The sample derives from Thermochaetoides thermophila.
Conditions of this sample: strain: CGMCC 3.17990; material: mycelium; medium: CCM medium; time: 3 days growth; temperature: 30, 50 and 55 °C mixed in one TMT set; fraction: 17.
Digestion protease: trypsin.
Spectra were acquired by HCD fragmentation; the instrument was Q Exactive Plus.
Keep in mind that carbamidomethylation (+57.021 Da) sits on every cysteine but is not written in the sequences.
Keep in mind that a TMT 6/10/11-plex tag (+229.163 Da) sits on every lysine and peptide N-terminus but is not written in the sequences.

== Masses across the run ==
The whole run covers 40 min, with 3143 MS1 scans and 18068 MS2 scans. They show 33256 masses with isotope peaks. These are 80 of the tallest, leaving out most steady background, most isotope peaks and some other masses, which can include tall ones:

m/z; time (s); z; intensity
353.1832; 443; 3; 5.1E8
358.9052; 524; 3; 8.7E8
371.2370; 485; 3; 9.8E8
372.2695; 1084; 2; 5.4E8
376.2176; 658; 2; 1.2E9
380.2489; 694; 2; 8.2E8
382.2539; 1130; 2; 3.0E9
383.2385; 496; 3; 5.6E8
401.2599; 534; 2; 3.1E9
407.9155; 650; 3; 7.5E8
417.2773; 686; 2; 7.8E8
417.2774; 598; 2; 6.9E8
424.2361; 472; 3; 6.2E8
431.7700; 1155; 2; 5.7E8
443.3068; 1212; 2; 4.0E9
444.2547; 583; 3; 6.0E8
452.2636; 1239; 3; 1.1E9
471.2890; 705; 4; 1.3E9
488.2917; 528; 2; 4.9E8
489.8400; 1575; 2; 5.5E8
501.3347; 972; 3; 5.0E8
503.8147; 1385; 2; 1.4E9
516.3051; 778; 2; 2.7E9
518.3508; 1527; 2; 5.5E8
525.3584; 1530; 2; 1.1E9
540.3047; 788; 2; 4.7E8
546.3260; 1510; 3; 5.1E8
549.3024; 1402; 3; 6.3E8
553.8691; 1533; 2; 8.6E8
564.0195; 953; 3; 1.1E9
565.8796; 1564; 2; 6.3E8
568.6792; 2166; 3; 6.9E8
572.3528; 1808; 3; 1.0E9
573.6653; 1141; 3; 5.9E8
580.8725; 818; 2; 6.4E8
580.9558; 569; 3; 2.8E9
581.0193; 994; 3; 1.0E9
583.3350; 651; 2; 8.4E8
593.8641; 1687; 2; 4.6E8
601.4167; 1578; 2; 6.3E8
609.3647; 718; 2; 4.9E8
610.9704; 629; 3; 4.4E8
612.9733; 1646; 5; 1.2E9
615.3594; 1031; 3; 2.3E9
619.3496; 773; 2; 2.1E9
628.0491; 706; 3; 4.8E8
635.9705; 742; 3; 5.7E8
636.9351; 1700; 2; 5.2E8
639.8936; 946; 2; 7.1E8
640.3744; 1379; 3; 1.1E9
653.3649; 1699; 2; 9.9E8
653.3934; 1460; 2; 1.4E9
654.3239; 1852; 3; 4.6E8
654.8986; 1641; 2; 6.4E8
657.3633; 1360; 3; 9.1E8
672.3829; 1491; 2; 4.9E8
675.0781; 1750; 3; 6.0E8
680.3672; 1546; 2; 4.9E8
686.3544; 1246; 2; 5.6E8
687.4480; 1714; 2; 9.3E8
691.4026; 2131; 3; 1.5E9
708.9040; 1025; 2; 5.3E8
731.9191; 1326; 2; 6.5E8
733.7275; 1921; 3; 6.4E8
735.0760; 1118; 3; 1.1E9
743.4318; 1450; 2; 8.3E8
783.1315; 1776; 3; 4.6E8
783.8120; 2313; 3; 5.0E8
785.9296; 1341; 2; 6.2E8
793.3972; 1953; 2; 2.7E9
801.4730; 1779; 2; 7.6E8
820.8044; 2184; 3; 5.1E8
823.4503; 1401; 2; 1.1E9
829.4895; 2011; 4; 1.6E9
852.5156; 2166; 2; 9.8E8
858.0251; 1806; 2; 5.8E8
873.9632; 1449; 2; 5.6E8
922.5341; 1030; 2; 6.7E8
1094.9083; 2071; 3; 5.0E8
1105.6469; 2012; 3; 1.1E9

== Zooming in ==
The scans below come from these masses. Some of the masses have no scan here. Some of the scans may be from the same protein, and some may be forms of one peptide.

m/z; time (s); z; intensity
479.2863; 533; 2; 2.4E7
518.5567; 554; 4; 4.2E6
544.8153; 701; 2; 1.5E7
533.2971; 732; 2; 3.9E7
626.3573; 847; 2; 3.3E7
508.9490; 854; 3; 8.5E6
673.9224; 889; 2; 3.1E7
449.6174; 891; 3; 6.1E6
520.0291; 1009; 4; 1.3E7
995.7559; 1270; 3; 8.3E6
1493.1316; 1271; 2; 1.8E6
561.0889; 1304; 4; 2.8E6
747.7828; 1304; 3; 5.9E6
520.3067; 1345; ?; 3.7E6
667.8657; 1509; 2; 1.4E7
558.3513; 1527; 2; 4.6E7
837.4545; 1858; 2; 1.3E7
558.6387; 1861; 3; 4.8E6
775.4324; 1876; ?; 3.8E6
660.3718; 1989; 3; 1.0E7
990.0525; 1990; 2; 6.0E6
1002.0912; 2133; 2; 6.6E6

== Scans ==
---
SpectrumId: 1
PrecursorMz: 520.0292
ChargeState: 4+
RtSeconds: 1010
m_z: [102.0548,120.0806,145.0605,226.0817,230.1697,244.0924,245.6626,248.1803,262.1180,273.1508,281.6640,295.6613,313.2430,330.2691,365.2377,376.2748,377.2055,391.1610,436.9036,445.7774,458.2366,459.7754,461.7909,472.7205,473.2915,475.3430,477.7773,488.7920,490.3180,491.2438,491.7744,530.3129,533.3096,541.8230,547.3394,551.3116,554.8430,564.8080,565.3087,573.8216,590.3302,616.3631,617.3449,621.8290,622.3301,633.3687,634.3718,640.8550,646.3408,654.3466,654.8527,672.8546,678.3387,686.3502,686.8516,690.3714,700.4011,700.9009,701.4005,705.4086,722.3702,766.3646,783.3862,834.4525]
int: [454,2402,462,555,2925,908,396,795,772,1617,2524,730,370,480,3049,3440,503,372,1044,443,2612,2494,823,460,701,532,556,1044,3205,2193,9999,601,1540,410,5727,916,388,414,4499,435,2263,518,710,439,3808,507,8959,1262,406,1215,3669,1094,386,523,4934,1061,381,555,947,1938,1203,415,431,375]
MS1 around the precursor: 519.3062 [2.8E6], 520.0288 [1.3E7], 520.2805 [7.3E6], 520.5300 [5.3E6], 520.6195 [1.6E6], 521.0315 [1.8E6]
Sequence: none found

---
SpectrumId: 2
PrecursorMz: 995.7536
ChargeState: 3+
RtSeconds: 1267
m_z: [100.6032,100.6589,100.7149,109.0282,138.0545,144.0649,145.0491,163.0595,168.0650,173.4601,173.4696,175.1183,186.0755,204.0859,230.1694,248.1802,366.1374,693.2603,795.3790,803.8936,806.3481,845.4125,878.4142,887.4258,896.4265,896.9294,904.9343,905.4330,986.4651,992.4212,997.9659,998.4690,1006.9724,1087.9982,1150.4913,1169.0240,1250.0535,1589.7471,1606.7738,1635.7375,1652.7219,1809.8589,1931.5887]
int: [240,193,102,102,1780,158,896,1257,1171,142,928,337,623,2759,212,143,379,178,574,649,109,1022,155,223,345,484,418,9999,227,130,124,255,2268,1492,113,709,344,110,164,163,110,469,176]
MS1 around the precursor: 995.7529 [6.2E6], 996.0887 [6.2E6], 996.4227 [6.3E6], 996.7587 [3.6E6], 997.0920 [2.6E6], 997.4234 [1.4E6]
Sequence: LN[+1378.4757]GTWLCENDR (probable)
Source protein: Beta-glucosidase cel3A (CTHT_0064940, G0SG40, Chaetomium thermophilum)
Assignments: [(175.12, "y1"), (693.26, "y5"), (806.35, "y6"), (992.42, "y7"), (1150.49, "y9"), (138.05, "ox HexNAc fragment"), (144.06, "ox HexNAc fragment"), (168.07, "ox HexNAc-2H2O"), (186.08, "ox HexNAc-H2O"), (204.09, "ox HexNAc"), (366.14, "ox HexHexNAc"), (803.89, "Y0 2+"), (905.43, "Y1 2+"), (1006.97, "Y2 2+"), (1088.00, "Y3 2+"), (1169.02, "Y4 2+"), (1250.05, "Y5 2+"), (1606.77, "Y0"), (1809.86, "Y1"), (230.17, "cleaved tag")]

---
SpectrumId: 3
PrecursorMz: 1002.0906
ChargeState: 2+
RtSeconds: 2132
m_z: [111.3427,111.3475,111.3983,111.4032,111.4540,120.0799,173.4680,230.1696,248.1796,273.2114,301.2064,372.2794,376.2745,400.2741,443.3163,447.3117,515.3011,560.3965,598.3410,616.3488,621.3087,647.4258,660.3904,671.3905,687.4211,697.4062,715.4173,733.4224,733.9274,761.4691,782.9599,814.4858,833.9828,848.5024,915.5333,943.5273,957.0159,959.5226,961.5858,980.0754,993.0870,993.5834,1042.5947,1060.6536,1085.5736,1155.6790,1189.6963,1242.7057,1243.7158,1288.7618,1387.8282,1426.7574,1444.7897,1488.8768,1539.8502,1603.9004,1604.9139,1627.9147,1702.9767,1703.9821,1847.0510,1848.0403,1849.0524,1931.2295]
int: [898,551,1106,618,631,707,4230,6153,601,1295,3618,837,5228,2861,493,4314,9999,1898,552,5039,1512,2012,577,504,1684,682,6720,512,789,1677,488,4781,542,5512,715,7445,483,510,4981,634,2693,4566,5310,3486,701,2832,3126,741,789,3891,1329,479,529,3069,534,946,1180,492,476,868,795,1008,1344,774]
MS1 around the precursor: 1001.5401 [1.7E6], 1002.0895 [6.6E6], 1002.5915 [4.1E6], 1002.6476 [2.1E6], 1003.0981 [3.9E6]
Sequence: AVDTVVEVLSNSLAK (secure)
Source protein: Large ribosomal subunit protein mL60 (CTHT_0022630, G0S4F5, Chaetomium thermophilum)
Assignments: [(376.27, "y1"), (447.31, "y2"), (560.40, "y3"), (647.43, "y4"), (761.47, "y5"), (848.50, "y6"), (961.59, "y7"), (1060.65, "y8"), (1189.70, "y9"), (1288.76, "y10"), (1387.83, "y11"), (1488.88, "y12"), (1603.90, "y13"), (1702.98, "y14"), (301.21, "b1"), (400.27, "b2"), (515.30, "b3"), (616.35, "b4"), (715.42, "b5"), (814.49, "b6"), (943.53, "b7"), (1042.59, "b8"), (1155.68, "b9"), (1242.71, "b10"), (1627.91, "b14"), (598.34, "b4-H2O"), (697.41, "b5-H2O"), (1426.76, "b12-NH3"), (1539.85, "b13-NH3"), (273.21, "a1"), (372.28, "a2"), (687.42, "a5"), (915.53, "a7"), (993.09, "p-H2O 2+"), (993.58, "p-NH3 2+"), (230.17, "cleaved tag"), (1243.72, "b10 iso1"), (1604.91, "y13 iso1"), (1703.98, "y14 iso1")]

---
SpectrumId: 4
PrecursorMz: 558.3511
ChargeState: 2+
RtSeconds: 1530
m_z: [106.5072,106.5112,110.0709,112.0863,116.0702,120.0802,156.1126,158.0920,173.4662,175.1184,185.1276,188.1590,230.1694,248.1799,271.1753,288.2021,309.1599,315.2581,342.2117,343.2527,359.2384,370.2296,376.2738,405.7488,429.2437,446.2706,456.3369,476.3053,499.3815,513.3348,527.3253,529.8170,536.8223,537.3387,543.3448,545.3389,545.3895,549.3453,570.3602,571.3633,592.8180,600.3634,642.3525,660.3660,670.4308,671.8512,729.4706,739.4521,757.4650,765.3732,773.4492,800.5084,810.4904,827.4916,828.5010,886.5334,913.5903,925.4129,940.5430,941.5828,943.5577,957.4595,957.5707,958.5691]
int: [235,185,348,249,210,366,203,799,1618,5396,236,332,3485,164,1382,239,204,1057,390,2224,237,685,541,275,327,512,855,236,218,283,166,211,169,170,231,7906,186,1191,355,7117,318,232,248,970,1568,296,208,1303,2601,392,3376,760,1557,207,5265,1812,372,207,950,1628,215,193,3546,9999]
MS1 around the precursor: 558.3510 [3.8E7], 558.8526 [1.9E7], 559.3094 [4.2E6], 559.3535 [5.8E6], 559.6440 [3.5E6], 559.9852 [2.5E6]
Sequence: LLDVSAIR (secure)
Source protein: Gylcosyl hydrolase 115 C-terminal domain-containing protein (CTHT_0018210, G0S2R7, Chaetomium thermophilum)
Assignments: [(175.12, "y1"), (288.20, "y2"), (359.24, "y3"), (446.27, "y4"), (545.34, "y5"), (660.37, "y6"), (773.45, "y7"), (343.25, "b1"), (456.34, "b2"), (571.36, "b3"), (670.43, "b4"), (757.47, "b5"), (828.50, "b6"), (941.58, "b7"), (158.09, "y1-NH3"), (271.18, "y2-NH3"), (342.21, "y3-NH3"), (429.24, "y4-NH3"), (527.33, "y5-H2O"), (642.35, "y6-H2O"), (739.45, "b5-H2O"), (810.49, "b6-H2O"), (315.26, "a1"), (729.47, "a5"), (800.51, "a6"), (913.59, "a7"), (549.35, "p-H2O 2+"), (185.13, "int(AI)"), (112.09, "imm. R-NH3"), (230.17, "cleaved tag")]

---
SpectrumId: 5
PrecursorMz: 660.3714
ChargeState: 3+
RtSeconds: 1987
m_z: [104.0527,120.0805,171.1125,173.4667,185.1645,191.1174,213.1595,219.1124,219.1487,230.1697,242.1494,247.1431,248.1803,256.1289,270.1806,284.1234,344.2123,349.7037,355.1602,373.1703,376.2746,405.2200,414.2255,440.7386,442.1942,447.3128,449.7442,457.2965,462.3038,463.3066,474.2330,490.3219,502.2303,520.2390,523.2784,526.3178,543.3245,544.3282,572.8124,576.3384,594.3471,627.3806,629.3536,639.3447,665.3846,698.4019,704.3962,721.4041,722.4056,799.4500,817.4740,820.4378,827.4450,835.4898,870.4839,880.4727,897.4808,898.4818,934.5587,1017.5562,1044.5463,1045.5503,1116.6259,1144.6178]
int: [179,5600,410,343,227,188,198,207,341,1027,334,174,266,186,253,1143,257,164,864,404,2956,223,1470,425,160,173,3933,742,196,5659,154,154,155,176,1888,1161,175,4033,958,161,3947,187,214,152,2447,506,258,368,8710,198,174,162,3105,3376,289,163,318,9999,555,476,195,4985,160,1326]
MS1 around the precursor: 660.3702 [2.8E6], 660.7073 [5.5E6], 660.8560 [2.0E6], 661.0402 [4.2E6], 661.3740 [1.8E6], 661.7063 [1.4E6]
Sequence: NLSPGEAFVLGAMSK (secure)
Source protein: Peroxisomal adenine nucleotide transporter 1 (CTHT_0027420, G0S748, Chaetomium thermophilum)
Assignments: [(376.27, "y1"), (463.31, "y2"), (594.35, "y3"), (665.38, "y4"), (722.41, "y5"), (835.49, "y6"), (934.56, "y7"), (344.21, "b1"), (457.30, "b2"), (544.33, "b3"), (698.40, "b5"), (827.45, "b6"), (898.48, "b7"), (1045.55, "b8"), (1144.62, "b9"), (576.34, "y3-H2O"), (704.40, "y5-H2O"), (817.47, "y6-H2O"), (526.32, "b3-H2O"), (880.47, "b7-H2O"), (799.45, "a6"), (870.48, "a7"), (1017.56, "a8"), (1116.63, "a9"), (171.11, "int(LG)"), (185.16, "int(VL-CO)"), (191.12, "int(AF-CO)"), (213.16, "int(VL)"), (219.11, "int(AF)"), (219.15, "int(FV-CO)"), (242.15, "int(LGA)"), (247.14, "int(FV)"), (270.18, "int(VLG)"), (284.12, "int(PGE)"), (355.16, "int(PGEA)"), (502.23, "int(PGEAF)"), (104.05, "imm. M"), (120.08, "imm. F"), (230.17, "cleaved tag")]

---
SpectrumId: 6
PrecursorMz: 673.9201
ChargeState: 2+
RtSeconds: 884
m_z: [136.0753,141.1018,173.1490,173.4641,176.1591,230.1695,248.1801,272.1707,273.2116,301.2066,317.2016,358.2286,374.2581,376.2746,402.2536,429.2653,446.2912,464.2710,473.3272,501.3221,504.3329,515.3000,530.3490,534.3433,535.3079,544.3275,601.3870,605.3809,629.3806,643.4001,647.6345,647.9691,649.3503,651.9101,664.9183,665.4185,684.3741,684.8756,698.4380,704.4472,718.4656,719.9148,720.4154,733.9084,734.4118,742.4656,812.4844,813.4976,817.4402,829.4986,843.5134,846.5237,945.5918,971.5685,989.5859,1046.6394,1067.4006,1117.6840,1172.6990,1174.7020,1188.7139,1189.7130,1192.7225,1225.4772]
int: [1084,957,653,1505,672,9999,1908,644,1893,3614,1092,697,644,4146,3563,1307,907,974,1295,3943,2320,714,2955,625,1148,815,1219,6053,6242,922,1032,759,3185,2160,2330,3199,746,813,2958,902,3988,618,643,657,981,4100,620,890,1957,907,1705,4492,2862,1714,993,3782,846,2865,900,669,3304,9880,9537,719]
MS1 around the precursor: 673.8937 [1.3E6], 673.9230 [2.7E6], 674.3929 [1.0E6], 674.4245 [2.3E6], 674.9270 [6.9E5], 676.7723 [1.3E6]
Sequence: ATVQITQK (secure)
Source protein: Oligosaccharyltransferase subunit-like protein (CTHT_0056540, G0SCA6, Chaetomium thermophilum)
Assignments: [(376.27, "y1"), (504.33, "y2"), (605.38, "y3"), (718.47, "y4"), (846.52, "y5"), (945.59, "y6"), (1046.64, "y7"), (301.21, "b1"), (402.25, "b2"), (501.32, "b3"), (629.38, "b4"), (742.47, "b5"), (843.51, "b6"), (971.57, "b7"), (829.50, "y5-NH3"), (273.21, "a1"), (374.26, "a2"), (473.33, "a3"), (601.39, "a4"), (664.92, "p-H2O 2+"), (230.17, "cleaved tag"), (665.42, "p-H2O 2+ iso1")]

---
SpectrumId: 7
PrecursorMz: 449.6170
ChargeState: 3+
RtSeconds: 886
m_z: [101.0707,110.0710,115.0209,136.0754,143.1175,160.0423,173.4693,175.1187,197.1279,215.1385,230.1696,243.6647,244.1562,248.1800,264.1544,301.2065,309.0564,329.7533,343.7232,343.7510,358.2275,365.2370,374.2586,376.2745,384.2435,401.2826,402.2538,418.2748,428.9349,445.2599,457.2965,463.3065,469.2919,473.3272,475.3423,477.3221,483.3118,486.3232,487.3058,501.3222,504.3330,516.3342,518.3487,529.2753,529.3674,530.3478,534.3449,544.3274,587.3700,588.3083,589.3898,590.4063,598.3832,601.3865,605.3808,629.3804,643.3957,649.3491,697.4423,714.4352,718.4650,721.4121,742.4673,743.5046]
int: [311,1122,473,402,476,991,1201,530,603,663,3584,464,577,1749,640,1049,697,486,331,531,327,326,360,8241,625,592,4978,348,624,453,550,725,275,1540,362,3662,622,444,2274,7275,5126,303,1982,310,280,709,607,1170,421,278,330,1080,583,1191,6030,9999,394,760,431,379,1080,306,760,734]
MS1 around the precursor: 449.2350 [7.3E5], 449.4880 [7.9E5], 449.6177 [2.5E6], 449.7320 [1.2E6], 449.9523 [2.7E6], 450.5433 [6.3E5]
Same neutral mass as scan 6, in a different charge state and at about the same time. The peaks in common include that scan's b2, b3, b4, b5, y1, y2, y3 and y4.
Sequence: ATVQITQK (secure)
Source protein: Oligosaccharyltransferase subunit-like protein (CTHT_0056540, G0SCA6, Chaetomium thermophilum)
Assignments: [(376.27, "y1"), (504.33, "y2"), (605.38, "y3"), (718.47, "y4"), (301.21, "b1"), (402.25, "b2"), (501.32, "b3"), (629.38, "b4"), (742.47, "b5"), (486.32, "y2-H2O"), (487.31, "y2-NH3"), (244.16, "y2-NH3 2+"), (587.37, "y3-H2O"), (384.24, "b2-H2O"), (483.31, "b3-H2O"), (374.26, "a2"), (473.33, "a3"), (601.39, "a4"), (197.13, "int(IT-H2O)"), (215.14, "int(IT)"), (101.07, "imm. Q"), (230.17, "cleaved tag")]

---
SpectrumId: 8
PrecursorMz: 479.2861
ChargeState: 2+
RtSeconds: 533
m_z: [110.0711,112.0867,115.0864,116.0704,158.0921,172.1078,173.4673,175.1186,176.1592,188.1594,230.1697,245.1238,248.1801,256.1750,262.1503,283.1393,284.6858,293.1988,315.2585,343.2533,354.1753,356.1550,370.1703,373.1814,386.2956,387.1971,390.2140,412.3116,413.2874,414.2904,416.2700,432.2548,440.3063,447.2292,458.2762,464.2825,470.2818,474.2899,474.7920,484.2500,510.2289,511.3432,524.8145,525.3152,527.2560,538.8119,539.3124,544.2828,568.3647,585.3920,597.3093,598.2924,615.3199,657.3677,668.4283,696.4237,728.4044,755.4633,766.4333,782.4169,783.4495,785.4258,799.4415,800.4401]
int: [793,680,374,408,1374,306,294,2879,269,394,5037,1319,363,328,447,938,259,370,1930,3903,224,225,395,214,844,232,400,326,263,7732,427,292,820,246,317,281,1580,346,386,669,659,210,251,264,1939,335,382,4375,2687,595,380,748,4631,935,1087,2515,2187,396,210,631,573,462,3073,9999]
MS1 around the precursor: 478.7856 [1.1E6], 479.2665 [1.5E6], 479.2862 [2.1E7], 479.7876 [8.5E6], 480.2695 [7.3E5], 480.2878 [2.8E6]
Sequence: LAPGQSR (secure)
Source protein: Beta-glucosidase cel3A (CTHT_0064940, G0SG40, Chaetomium thermophilum)
Assignments: [(175.12, "y1"), (262.15, "y2"), (447.23, "y4"), (544.28, "y5"), (615.32, "y6"), (343.25, "b1"), (414.29, "b2"), (511.34, "b3"), (568.36, "b4"), (696.42, "b5"), (783.45, "b6"), (158.09, "y1-NH3"), (245.12, "y2-NH3"), (373.18, "y3-NH3"), (527.26, "y5-NH3"), (597.31, "y6-H2O"), (598.29, "y6-NH3"), (766.43, "b6-NH3"), (315.26, "a1"), (386.30, "a2"), (668.43, "a5"), (755.46, "a6"), (470.28, "p-H2O 2+"), (283.14, "int(PGQ)"), (354.18, "int(APGQ)"), (370.17, "int(PGQS)"), (112.09, "imm. R-NH3"), (230.17, "cleaved tag")]

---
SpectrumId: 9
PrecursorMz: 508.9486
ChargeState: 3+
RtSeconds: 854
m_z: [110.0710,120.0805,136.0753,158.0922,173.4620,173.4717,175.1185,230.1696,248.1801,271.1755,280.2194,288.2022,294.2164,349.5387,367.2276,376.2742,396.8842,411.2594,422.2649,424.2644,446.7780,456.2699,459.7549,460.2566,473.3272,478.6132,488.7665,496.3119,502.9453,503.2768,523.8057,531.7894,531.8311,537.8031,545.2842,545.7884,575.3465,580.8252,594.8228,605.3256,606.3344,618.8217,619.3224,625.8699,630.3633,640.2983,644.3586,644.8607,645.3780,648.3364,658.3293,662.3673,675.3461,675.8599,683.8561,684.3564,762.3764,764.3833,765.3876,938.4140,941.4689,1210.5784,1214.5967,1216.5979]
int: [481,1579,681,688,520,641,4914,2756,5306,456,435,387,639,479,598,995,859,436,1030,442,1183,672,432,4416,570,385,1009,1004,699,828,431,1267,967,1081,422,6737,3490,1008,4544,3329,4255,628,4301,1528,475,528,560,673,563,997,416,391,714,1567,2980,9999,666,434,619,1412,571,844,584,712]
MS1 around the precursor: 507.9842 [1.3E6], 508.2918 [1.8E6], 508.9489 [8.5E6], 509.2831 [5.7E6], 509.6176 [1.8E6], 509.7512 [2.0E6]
Sequence: KGCDGNFLR (secure)
Source protein: tRNA (uracil(54)-C(5))-methyltransferase (CTHT_0015880, G0S239, Chaetomium thermophilum)
Assignments: [(175.12, "y1"), (288.20, "y2"), (606.33, "y5"), (938.41, "y8"), (294.22, "b1 2+"), (460.26, "b4 2+"), (488.77, "b5 2+"), (545.79, "b6 2+"), (619.32, "b7 2+"), (675.86, "b8 2+"), (158.09, "y1-NH3"), (271.18, "y2-NH3"), (502.95, "p-H2O 3+"), (503.28, "p-NH3 3+"), (120.08, "imm. F"), (230.17, "cleaved tag")]

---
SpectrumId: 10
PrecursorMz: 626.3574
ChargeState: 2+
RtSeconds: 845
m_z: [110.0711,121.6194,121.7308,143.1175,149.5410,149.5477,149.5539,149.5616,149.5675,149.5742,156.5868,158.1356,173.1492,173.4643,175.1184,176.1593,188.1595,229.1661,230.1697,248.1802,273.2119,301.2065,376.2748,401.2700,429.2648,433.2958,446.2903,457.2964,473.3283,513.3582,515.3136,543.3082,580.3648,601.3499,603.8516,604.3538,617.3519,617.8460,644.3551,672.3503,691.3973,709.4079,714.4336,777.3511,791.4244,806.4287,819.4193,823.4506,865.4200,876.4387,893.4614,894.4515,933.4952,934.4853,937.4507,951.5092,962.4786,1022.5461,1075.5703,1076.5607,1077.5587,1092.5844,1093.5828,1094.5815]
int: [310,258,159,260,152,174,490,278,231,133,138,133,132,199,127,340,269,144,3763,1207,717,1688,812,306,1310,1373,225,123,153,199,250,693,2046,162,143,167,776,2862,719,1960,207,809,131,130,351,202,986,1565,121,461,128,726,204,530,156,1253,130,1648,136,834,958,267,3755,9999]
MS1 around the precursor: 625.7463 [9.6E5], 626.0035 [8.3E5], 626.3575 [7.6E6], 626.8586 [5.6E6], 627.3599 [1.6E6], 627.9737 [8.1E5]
Sequence: AQNEFGK (secure)
Source protein: Gylcosyl hydrolase 115 C-terminal domain-containing protein (CTHT_0018210, G0S2R7, Chaetomium thermophilum)
Assignments: [(376.27, "y1"), (433.30, "y2"), (580.36, "y3"), (709.41, "y4"), (823.45, "y5"), (951.51, "y6"), (301.21, "b1"), (429.26, "b2"), (543.31, "b3"), (672.35, "b4"), (819.42, "b5"), (876.44, "b6"), (691.40, "y4-H2O"), (806.43, "y5-NH3"), (933.50, "y6-H2O"), (934.49, "y6-NH3"), (273.21, "a1"), (401.27, "a2"), (515.31, "a3"), (644.36, "a4"), (791.42, "a5"), (617.35, "p-H2O 2+"), (617.85, "p-NH3 2+"), (230.17, "cleaved tag")]

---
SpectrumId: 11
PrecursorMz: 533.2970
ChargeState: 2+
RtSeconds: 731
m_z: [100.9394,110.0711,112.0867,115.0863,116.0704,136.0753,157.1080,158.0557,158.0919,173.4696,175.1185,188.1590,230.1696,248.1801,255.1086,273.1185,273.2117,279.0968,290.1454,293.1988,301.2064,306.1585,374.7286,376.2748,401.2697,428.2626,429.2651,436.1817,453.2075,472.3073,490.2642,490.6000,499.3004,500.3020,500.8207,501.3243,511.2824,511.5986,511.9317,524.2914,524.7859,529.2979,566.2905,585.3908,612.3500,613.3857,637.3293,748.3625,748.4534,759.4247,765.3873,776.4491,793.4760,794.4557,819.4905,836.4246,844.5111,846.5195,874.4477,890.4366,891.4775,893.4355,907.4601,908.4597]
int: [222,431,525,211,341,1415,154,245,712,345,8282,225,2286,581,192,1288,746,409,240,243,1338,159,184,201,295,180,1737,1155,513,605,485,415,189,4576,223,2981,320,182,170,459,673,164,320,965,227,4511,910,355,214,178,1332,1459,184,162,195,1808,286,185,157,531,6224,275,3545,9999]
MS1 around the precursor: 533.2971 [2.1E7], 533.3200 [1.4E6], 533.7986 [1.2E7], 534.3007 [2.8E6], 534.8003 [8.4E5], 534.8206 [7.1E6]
Sequence: AQAIYDR (secure)
Source protein: Gylcosyl hydrolase 115 C-terminal domain-containing protein (CTHT_0018210, G0S2R7, Chaetomium thermophilum)
Assignments: [(175.12, "y1"), (290.15, "y2"), (453.21, "y3"), (566.29, "y4"), (637.33, "y5"), (765.39, "y6"), (301.21, "b1"), (429.27, "b2"), (500.30, "b3"), (613.39, "b4"), (776.45, "b5"), (891.48, "b6"), (157.11, "y1-H2O"), (158.09, "y1-NH3"), (273.12, "y2-NH3"), (436.18, "y3-NH3"), (748.36, "y6-NH3"), (759.42, "b5-NH3"), (874.45, "b6-NH3"), (273.21, "a1"), (401.27, "a2"), (472.31, "a3"), (585.39, "a4"), (748.45, "a5"), (524.29, "p-H2O 2+"), (524.79, "p-NH3 2+"), (279.10, "int(YD)"), (112.09, "imm. R-NH3"), (136.08, "imm. Y"), (230.17, "cleaved tag")]

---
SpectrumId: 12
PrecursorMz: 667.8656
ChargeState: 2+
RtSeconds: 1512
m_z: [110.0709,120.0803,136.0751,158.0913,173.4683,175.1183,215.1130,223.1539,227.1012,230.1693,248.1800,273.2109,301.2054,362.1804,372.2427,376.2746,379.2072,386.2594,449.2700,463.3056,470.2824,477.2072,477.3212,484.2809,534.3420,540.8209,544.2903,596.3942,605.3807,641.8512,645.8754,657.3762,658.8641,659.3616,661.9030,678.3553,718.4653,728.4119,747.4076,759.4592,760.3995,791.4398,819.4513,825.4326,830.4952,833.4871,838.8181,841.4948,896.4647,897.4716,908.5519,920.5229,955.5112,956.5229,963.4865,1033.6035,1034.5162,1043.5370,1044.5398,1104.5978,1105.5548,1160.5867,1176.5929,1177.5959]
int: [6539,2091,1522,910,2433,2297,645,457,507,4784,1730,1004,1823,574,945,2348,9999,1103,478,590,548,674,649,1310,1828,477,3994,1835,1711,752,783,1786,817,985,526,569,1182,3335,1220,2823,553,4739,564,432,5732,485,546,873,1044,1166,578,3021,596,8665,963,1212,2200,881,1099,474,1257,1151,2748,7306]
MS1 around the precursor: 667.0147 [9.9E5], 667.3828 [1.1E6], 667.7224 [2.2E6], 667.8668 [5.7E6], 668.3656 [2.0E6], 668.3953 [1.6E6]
Sequence: AAGDLALDFGR (secure)
Source protein: Gylcosyl hydrolase 115 C-terminal domain-containing protein (CTHT_0018210, G0S2R7, Chaetomium thermophilum)
Assignments: [(175.12, "y1"), (379.21, "y3"), (678.36, "y6"), (791.44, "y7"), (963.49, "y9"), (1034.52, "y10"), (301.21, "b1"), (372.24, "b2"), (544.29, "b4"), (657.38, "b5"), (728.41, "b6"), (841.49, "b7"), (956.52, "b8"), (158.09, "y1-NH3"), (215.11, "y2-NH3"), (362.18, "y3-NH3"), (477.21, "y4-NH3"), (273.21, "a1"), (658.86, "p-H2O 2+"), (120.08, "imm. F"), (230.17, "cleaved tag"), (659.36, "p-H2O 2+ iso1")]
Apparently also in the isolation window: GVPLYAHISDLAGTK/3 at m/z 667.39, with y1 376.27, b2 386.26, y2 477.32, y3 534.34, b4 596.39, y4 605.38, y5 718.47, b5 759.46, b6 830.50, y6 833.49, y7 920.52, y8 1033.60

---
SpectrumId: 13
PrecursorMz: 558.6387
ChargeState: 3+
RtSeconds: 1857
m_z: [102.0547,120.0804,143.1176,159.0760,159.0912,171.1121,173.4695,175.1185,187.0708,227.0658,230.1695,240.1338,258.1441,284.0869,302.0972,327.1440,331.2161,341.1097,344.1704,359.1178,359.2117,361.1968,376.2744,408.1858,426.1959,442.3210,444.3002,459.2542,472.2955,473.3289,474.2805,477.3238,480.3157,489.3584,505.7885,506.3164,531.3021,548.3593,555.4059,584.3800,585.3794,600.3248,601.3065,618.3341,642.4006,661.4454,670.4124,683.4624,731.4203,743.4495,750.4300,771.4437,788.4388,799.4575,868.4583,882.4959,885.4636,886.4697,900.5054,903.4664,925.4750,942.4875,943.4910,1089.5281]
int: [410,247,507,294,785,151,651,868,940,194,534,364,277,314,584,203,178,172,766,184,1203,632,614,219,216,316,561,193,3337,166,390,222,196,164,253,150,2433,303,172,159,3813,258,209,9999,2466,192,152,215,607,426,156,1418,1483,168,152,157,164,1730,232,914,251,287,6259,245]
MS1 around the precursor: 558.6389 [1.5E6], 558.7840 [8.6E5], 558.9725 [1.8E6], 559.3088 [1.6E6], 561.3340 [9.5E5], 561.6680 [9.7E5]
Sequence: EIIGEDGISGLWR (secure)
Source protein: Peroxisomal adenine nucleotide transporter 1 (CTHT_0027420, G0S748, Chaetomium thermophilum)
Assignments: [(175.12, "y1"), (361.20, "y2"), (474.28, "y3"), (531.30, "y4"), (618.33, "y5"), (731.42, "y6"), (788.44, "y7"), (903.47, "y8"), (1089.53, "y10"), (359.21, "b1"), (472.30, "b2"), (585.38, "b3"), (642.40, "b4"), (771.44, "b5"), (886.47, "b6"), (943.49, "b7"), (344.17, "y2-NH3"), (600.32, "y5-H2O"), (601.31, "y5-NH3"), (885.46, "y8-H2O"), (868.46, "b6-H2O"), (925.48, "b7-H2O"), (331.22, "a1"), (444.30, "a2"), (743.45, "a5"), (143.12, "int(IG-CO)"), (159.08, "int(GE-CO)"), (171.11, "int(IG)"), (187.07, "int(GE)"), (240.13, "int(GIS-H2O)"), (258.14, "int(GIS)"), (284.09, "int(GED-H2O)"), (302.10, "int(GED)"), (359.12, "int(GEDG)"), (102.05, "imm. E"), (159.09, "imm. W"), (230.17, "cleaved tag")]

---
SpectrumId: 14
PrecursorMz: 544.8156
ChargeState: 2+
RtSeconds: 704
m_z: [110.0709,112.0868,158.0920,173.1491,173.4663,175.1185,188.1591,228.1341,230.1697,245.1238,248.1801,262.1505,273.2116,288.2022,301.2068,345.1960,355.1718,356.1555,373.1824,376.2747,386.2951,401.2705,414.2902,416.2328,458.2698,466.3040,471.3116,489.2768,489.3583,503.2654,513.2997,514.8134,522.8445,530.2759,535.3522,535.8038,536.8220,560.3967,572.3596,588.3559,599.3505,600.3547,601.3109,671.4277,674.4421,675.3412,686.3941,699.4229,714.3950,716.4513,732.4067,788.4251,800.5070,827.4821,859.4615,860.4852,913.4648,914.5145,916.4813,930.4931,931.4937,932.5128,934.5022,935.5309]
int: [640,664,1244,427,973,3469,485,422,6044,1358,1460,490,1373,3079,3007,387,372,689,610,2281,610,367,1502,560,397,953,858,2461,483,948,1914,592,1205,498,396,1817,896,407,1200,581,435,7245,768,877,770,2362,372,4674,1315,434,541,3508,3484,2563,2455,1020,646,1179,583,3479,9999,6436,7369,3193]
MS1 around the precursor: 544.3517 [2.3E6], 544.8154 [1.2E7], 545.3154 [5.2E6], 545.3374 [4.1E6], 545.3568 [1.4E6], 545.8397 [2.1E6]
Sequence: ALGEVQSR (secure)
Source protein: Oligosaccharyltransferase subunit-like protein (CTHT_0056540, G0SCA6, Chaetomium thermophilum)
Assignments: [(175.12, "y1"), (262.15, "y2"), (489.28, "y4"), (675.34, "y6"), (788.43, "y7"), (301.21, "b1"), (414.29, "b2"), (471.31, "b3"), (600.35, "b4"), (699.42, "b5"), (827.48, "b6"), (914.51, "b7"), (158.09, "y1-NH3"), (245.12, "y2-NH3"), (373.18, "y3-NH3"), (273.21, "a1"), (386.30, "a2"), (572.36, "a4"), (671.43, "a5"), (112.09, "imm. R-NH3"), (230.17, "cleaved tag")]

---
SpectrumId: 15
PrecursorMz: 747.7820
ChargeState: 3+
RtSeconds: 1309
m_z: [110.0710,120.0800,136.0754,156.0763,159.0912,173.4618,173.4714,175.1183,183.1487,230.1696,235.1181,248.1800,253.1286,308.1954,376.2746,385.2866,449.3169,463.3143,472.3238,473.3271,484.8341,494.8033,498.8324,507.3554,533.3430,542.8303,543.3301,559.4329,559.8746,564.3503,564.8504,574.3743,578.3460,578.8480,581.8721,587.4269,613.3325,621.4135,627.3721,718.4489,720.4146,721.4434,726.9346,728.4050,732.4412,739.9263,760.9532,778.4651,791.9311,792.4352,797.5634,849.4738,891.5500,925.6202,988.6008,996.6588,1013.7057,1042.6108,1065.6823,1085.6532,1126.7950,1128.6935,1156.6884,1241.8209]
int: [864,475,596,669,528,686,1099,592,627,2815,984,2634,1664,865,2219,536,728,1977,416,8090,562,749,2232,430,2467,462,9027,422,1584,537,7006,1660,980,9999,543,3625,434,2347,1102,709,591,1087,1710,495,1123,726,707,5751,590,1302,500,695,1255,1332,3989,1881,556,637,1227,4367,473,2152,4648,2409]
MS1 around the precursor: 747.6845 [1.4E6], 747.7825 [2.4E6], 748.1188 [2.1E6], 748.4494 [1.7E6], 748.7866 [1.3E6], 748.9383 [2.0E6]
Sequence: KPLQACPPIGFTPK (secure)
Source protein: tRNA (uracil(54)-C(5))-methyltransferase (CTHT_0015880, G0S239, Chaetomium thermophilum)
Assignments: [(376.27, "y1"), (473.33, "y2"), (574.37, "y3"), (721.44, "y4"), (778.47, "y5"), (891.55, "y6"), (988.60, "y7"), (494.80, "y7 2+"), (1085.65, "y8"), (543.33, "y8 2+"), (587.43, "b1"), (797.56, "b3"), (925.62, "b4"), (463.31, "b4 2+"), (996.66, "b5"), (498.83, "b5 2+"), (1156.69, "b6"), (578.85, "b6 2+"), (627.37, "b7 2+"), (732.44, "b9 2+"), (760.95, "b10 2+"), (559.43, "a1"), (1128.69, "a6"), (308.20, "int(PPI)"), (613.33, "int(PPIGFT)"), (120.08, "imm. F"), (230.17, "cleaved tag")]

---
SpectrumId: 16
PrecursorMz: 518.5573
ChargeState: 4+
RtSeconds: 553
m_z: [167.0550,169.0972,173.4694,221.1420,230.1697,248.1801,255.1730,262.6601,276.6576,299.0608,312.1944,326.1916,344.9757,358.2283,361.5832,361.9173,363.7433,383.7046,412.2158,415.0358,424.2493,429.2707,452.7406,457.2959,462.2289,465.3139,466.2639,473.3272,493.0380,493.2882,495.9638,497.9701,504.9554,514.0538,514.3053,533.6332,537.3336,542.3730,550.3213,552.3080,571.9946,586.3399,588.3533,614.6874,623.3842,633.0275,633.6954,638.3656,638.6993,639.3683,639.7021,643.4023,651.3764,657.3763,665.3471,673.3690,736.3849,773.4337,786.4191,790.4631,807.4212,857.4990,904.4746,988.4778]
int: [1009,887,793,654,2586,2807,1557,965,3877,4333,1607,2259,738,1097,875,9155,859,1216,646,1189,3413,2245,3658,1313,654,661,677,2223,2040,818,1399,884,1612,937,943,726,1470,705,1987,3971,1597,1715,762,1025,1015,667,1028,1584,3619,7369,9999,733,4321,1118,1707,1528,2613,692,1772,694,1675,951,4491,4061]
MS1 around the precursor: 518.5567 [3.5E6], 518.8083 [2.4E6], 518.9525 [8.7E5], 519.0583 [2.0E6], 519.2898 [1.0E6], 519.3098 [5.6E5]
Sequence: QVEAESDKPRPK (secure)
Source protein: RNA polymerase II transcriptional coactivator-like protein (CTHT_0051160, G0SDB3, Chaetomium thermophilum)
Assignments: [(473.33, "y2"), (363.74, "y4 2+"), (542.37, "y5 2+"), (361.92, "y5 3+"), (643.40, "y7 2+"), (429.27, "y7 3+"), (495.96, "y9 3+"), (857.50, "y11 2+"), (358.23, "b1"), (457.30, "b2"), (586.34, "b3"), (657.38, "b4"), (786.42, "b5"), (988.48, "b7"), (673.37, "b8 2+"), (533.63, "b10 3+"), (639.37, "b4-H2O"), (514.05, "p-H2O 4+"), (514.31, "p-NH3 4+"), (230.17, "cleaved tag")]

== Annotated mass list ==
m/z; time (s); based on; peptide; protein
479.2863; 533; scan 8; LAPGQSR; Beta-glucosidase cel3A (G0SG40)
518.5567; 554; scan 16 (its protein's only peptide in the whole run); QVEAESDKPRPK; RNA polymerase II transcriptional coactivator-like protein (G0SDB3) (rests on one peptide)
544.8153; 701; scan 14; ALGEVQSR; Oligosaccharyltransferase subunit-like protein (G0SCA6)
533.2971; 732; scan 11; AQAIYDR; Gylcosyl hydrolase 115 C-terminal domain-containing protein (G0S2R7)
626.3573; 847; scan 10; AQNEFGK; Gylcosyl hydrolase 115 C-terminal domain-containing protein (G0S2R7)
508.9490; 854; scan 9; KGCDGNFLR; tRNA (uracil(54)-C(5))-methyltransferase (G0S239)
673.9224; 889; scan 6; ATVQITQK; Oligosaccharyltransferase subunit-like protein (G0SCA6)
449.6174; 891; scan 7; ATVQITQK; Oligosaccharyltransferase subunit-like protein (G0SCA6)
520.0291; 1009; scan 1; unassigned; -
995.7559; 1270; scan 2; LN[+1378.4757]GTWLCENDR; Beta-glucosidase cel3A (G0SG40)
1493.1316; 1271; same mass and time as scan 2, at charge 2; LN[+1378.4757]GTWLCENDR; Beta-glucosidase cel3A (G0SG40)
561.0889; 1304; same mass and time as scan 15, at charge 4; KPLQACPPIGFTPK; tRNA (uracil(54)-C(5))-methyltransferase (G0S239)
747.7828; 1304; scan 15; KPLQACPPIGFTPK; tRNA (uracil(54)-C(5))-methyltransferase (G0S239)
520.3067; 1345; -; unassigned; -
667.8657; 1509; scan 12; AAGDLALDFGR; Gylcosyl hydrolase 115 C-terminal domain-containing protein (G0S2R7)
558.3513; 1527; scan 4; LLDVSAIR; Gylcosyl hydrolase 115 C-terminal domain-containing protein (G0S2R7)
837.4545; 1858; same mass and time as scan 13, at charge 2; EIIGEDGISGLWR; Peroxisomal adenine nucleotide transporter 1 (G0S748)
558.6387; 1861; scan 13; EIIGEDGISGLWR; Peroxisomal adenine nucleotide transporter 1 (G0S748)
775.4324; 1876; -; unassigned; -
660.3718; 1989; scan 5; NLSPGEAFVLGAMSK; Peroxisomal adenine nucleotide transporter 1 (G0S748)
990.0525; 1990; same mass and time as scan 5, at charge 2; NLSPGEAFVLGAMSK; Peroxisomal adenine nucleotide transporter 1 (G0S748)
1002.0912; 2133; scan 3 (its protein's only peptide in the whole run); AVDTVVEVLSNSLAK; Large ribosomal subunit protein mL60 (G0S4F5) (rests on one peptide)

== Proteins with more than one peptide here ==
- Scans 2 and 8: 2 peptides of Beta-glucosidase cel3A (CTHT_0064940, G0SG40, Chaetomium thermophilum). These scans cover residues 234-244 and 681-687 of its 734 residues.
- Scans 4, 10, 11 and 12: 4 peptides of Gylcosyl hydrolase 115 C-terminal domain-containing protein (CTHT_0018210, G0S2R7, Chaetomium thermophilum). These scans cover residues 60-70, 145-152, 317-323 and 596-602 of its 1073 residues.
- Scans 5 and 13: 2 peptides of Peroxisomal adenine nucleotide transporter 1 (CTHT_0027420, G0S748, Chaetomium thermophilum). These scans cover residues 164-176 and 208-222 of its 333 residues.
- Scans 6, 7 and 14: 2 peptides of Oligosaccharyltransferase subunit-like protein (CTHT_0056540, G0SCA6, Chaetomium thermophilum). These scans cover residues 104-111 and 270-277 of its 284 residues.
- Scans 9 and 15: 2 peptides of tRNA (uracil(54)-C(5))-methyltransferase (CTHT_0015880, G0S239, Chaetomium thermophilum). These scans cover residues 250-263 and 470-478 of its 544 residues.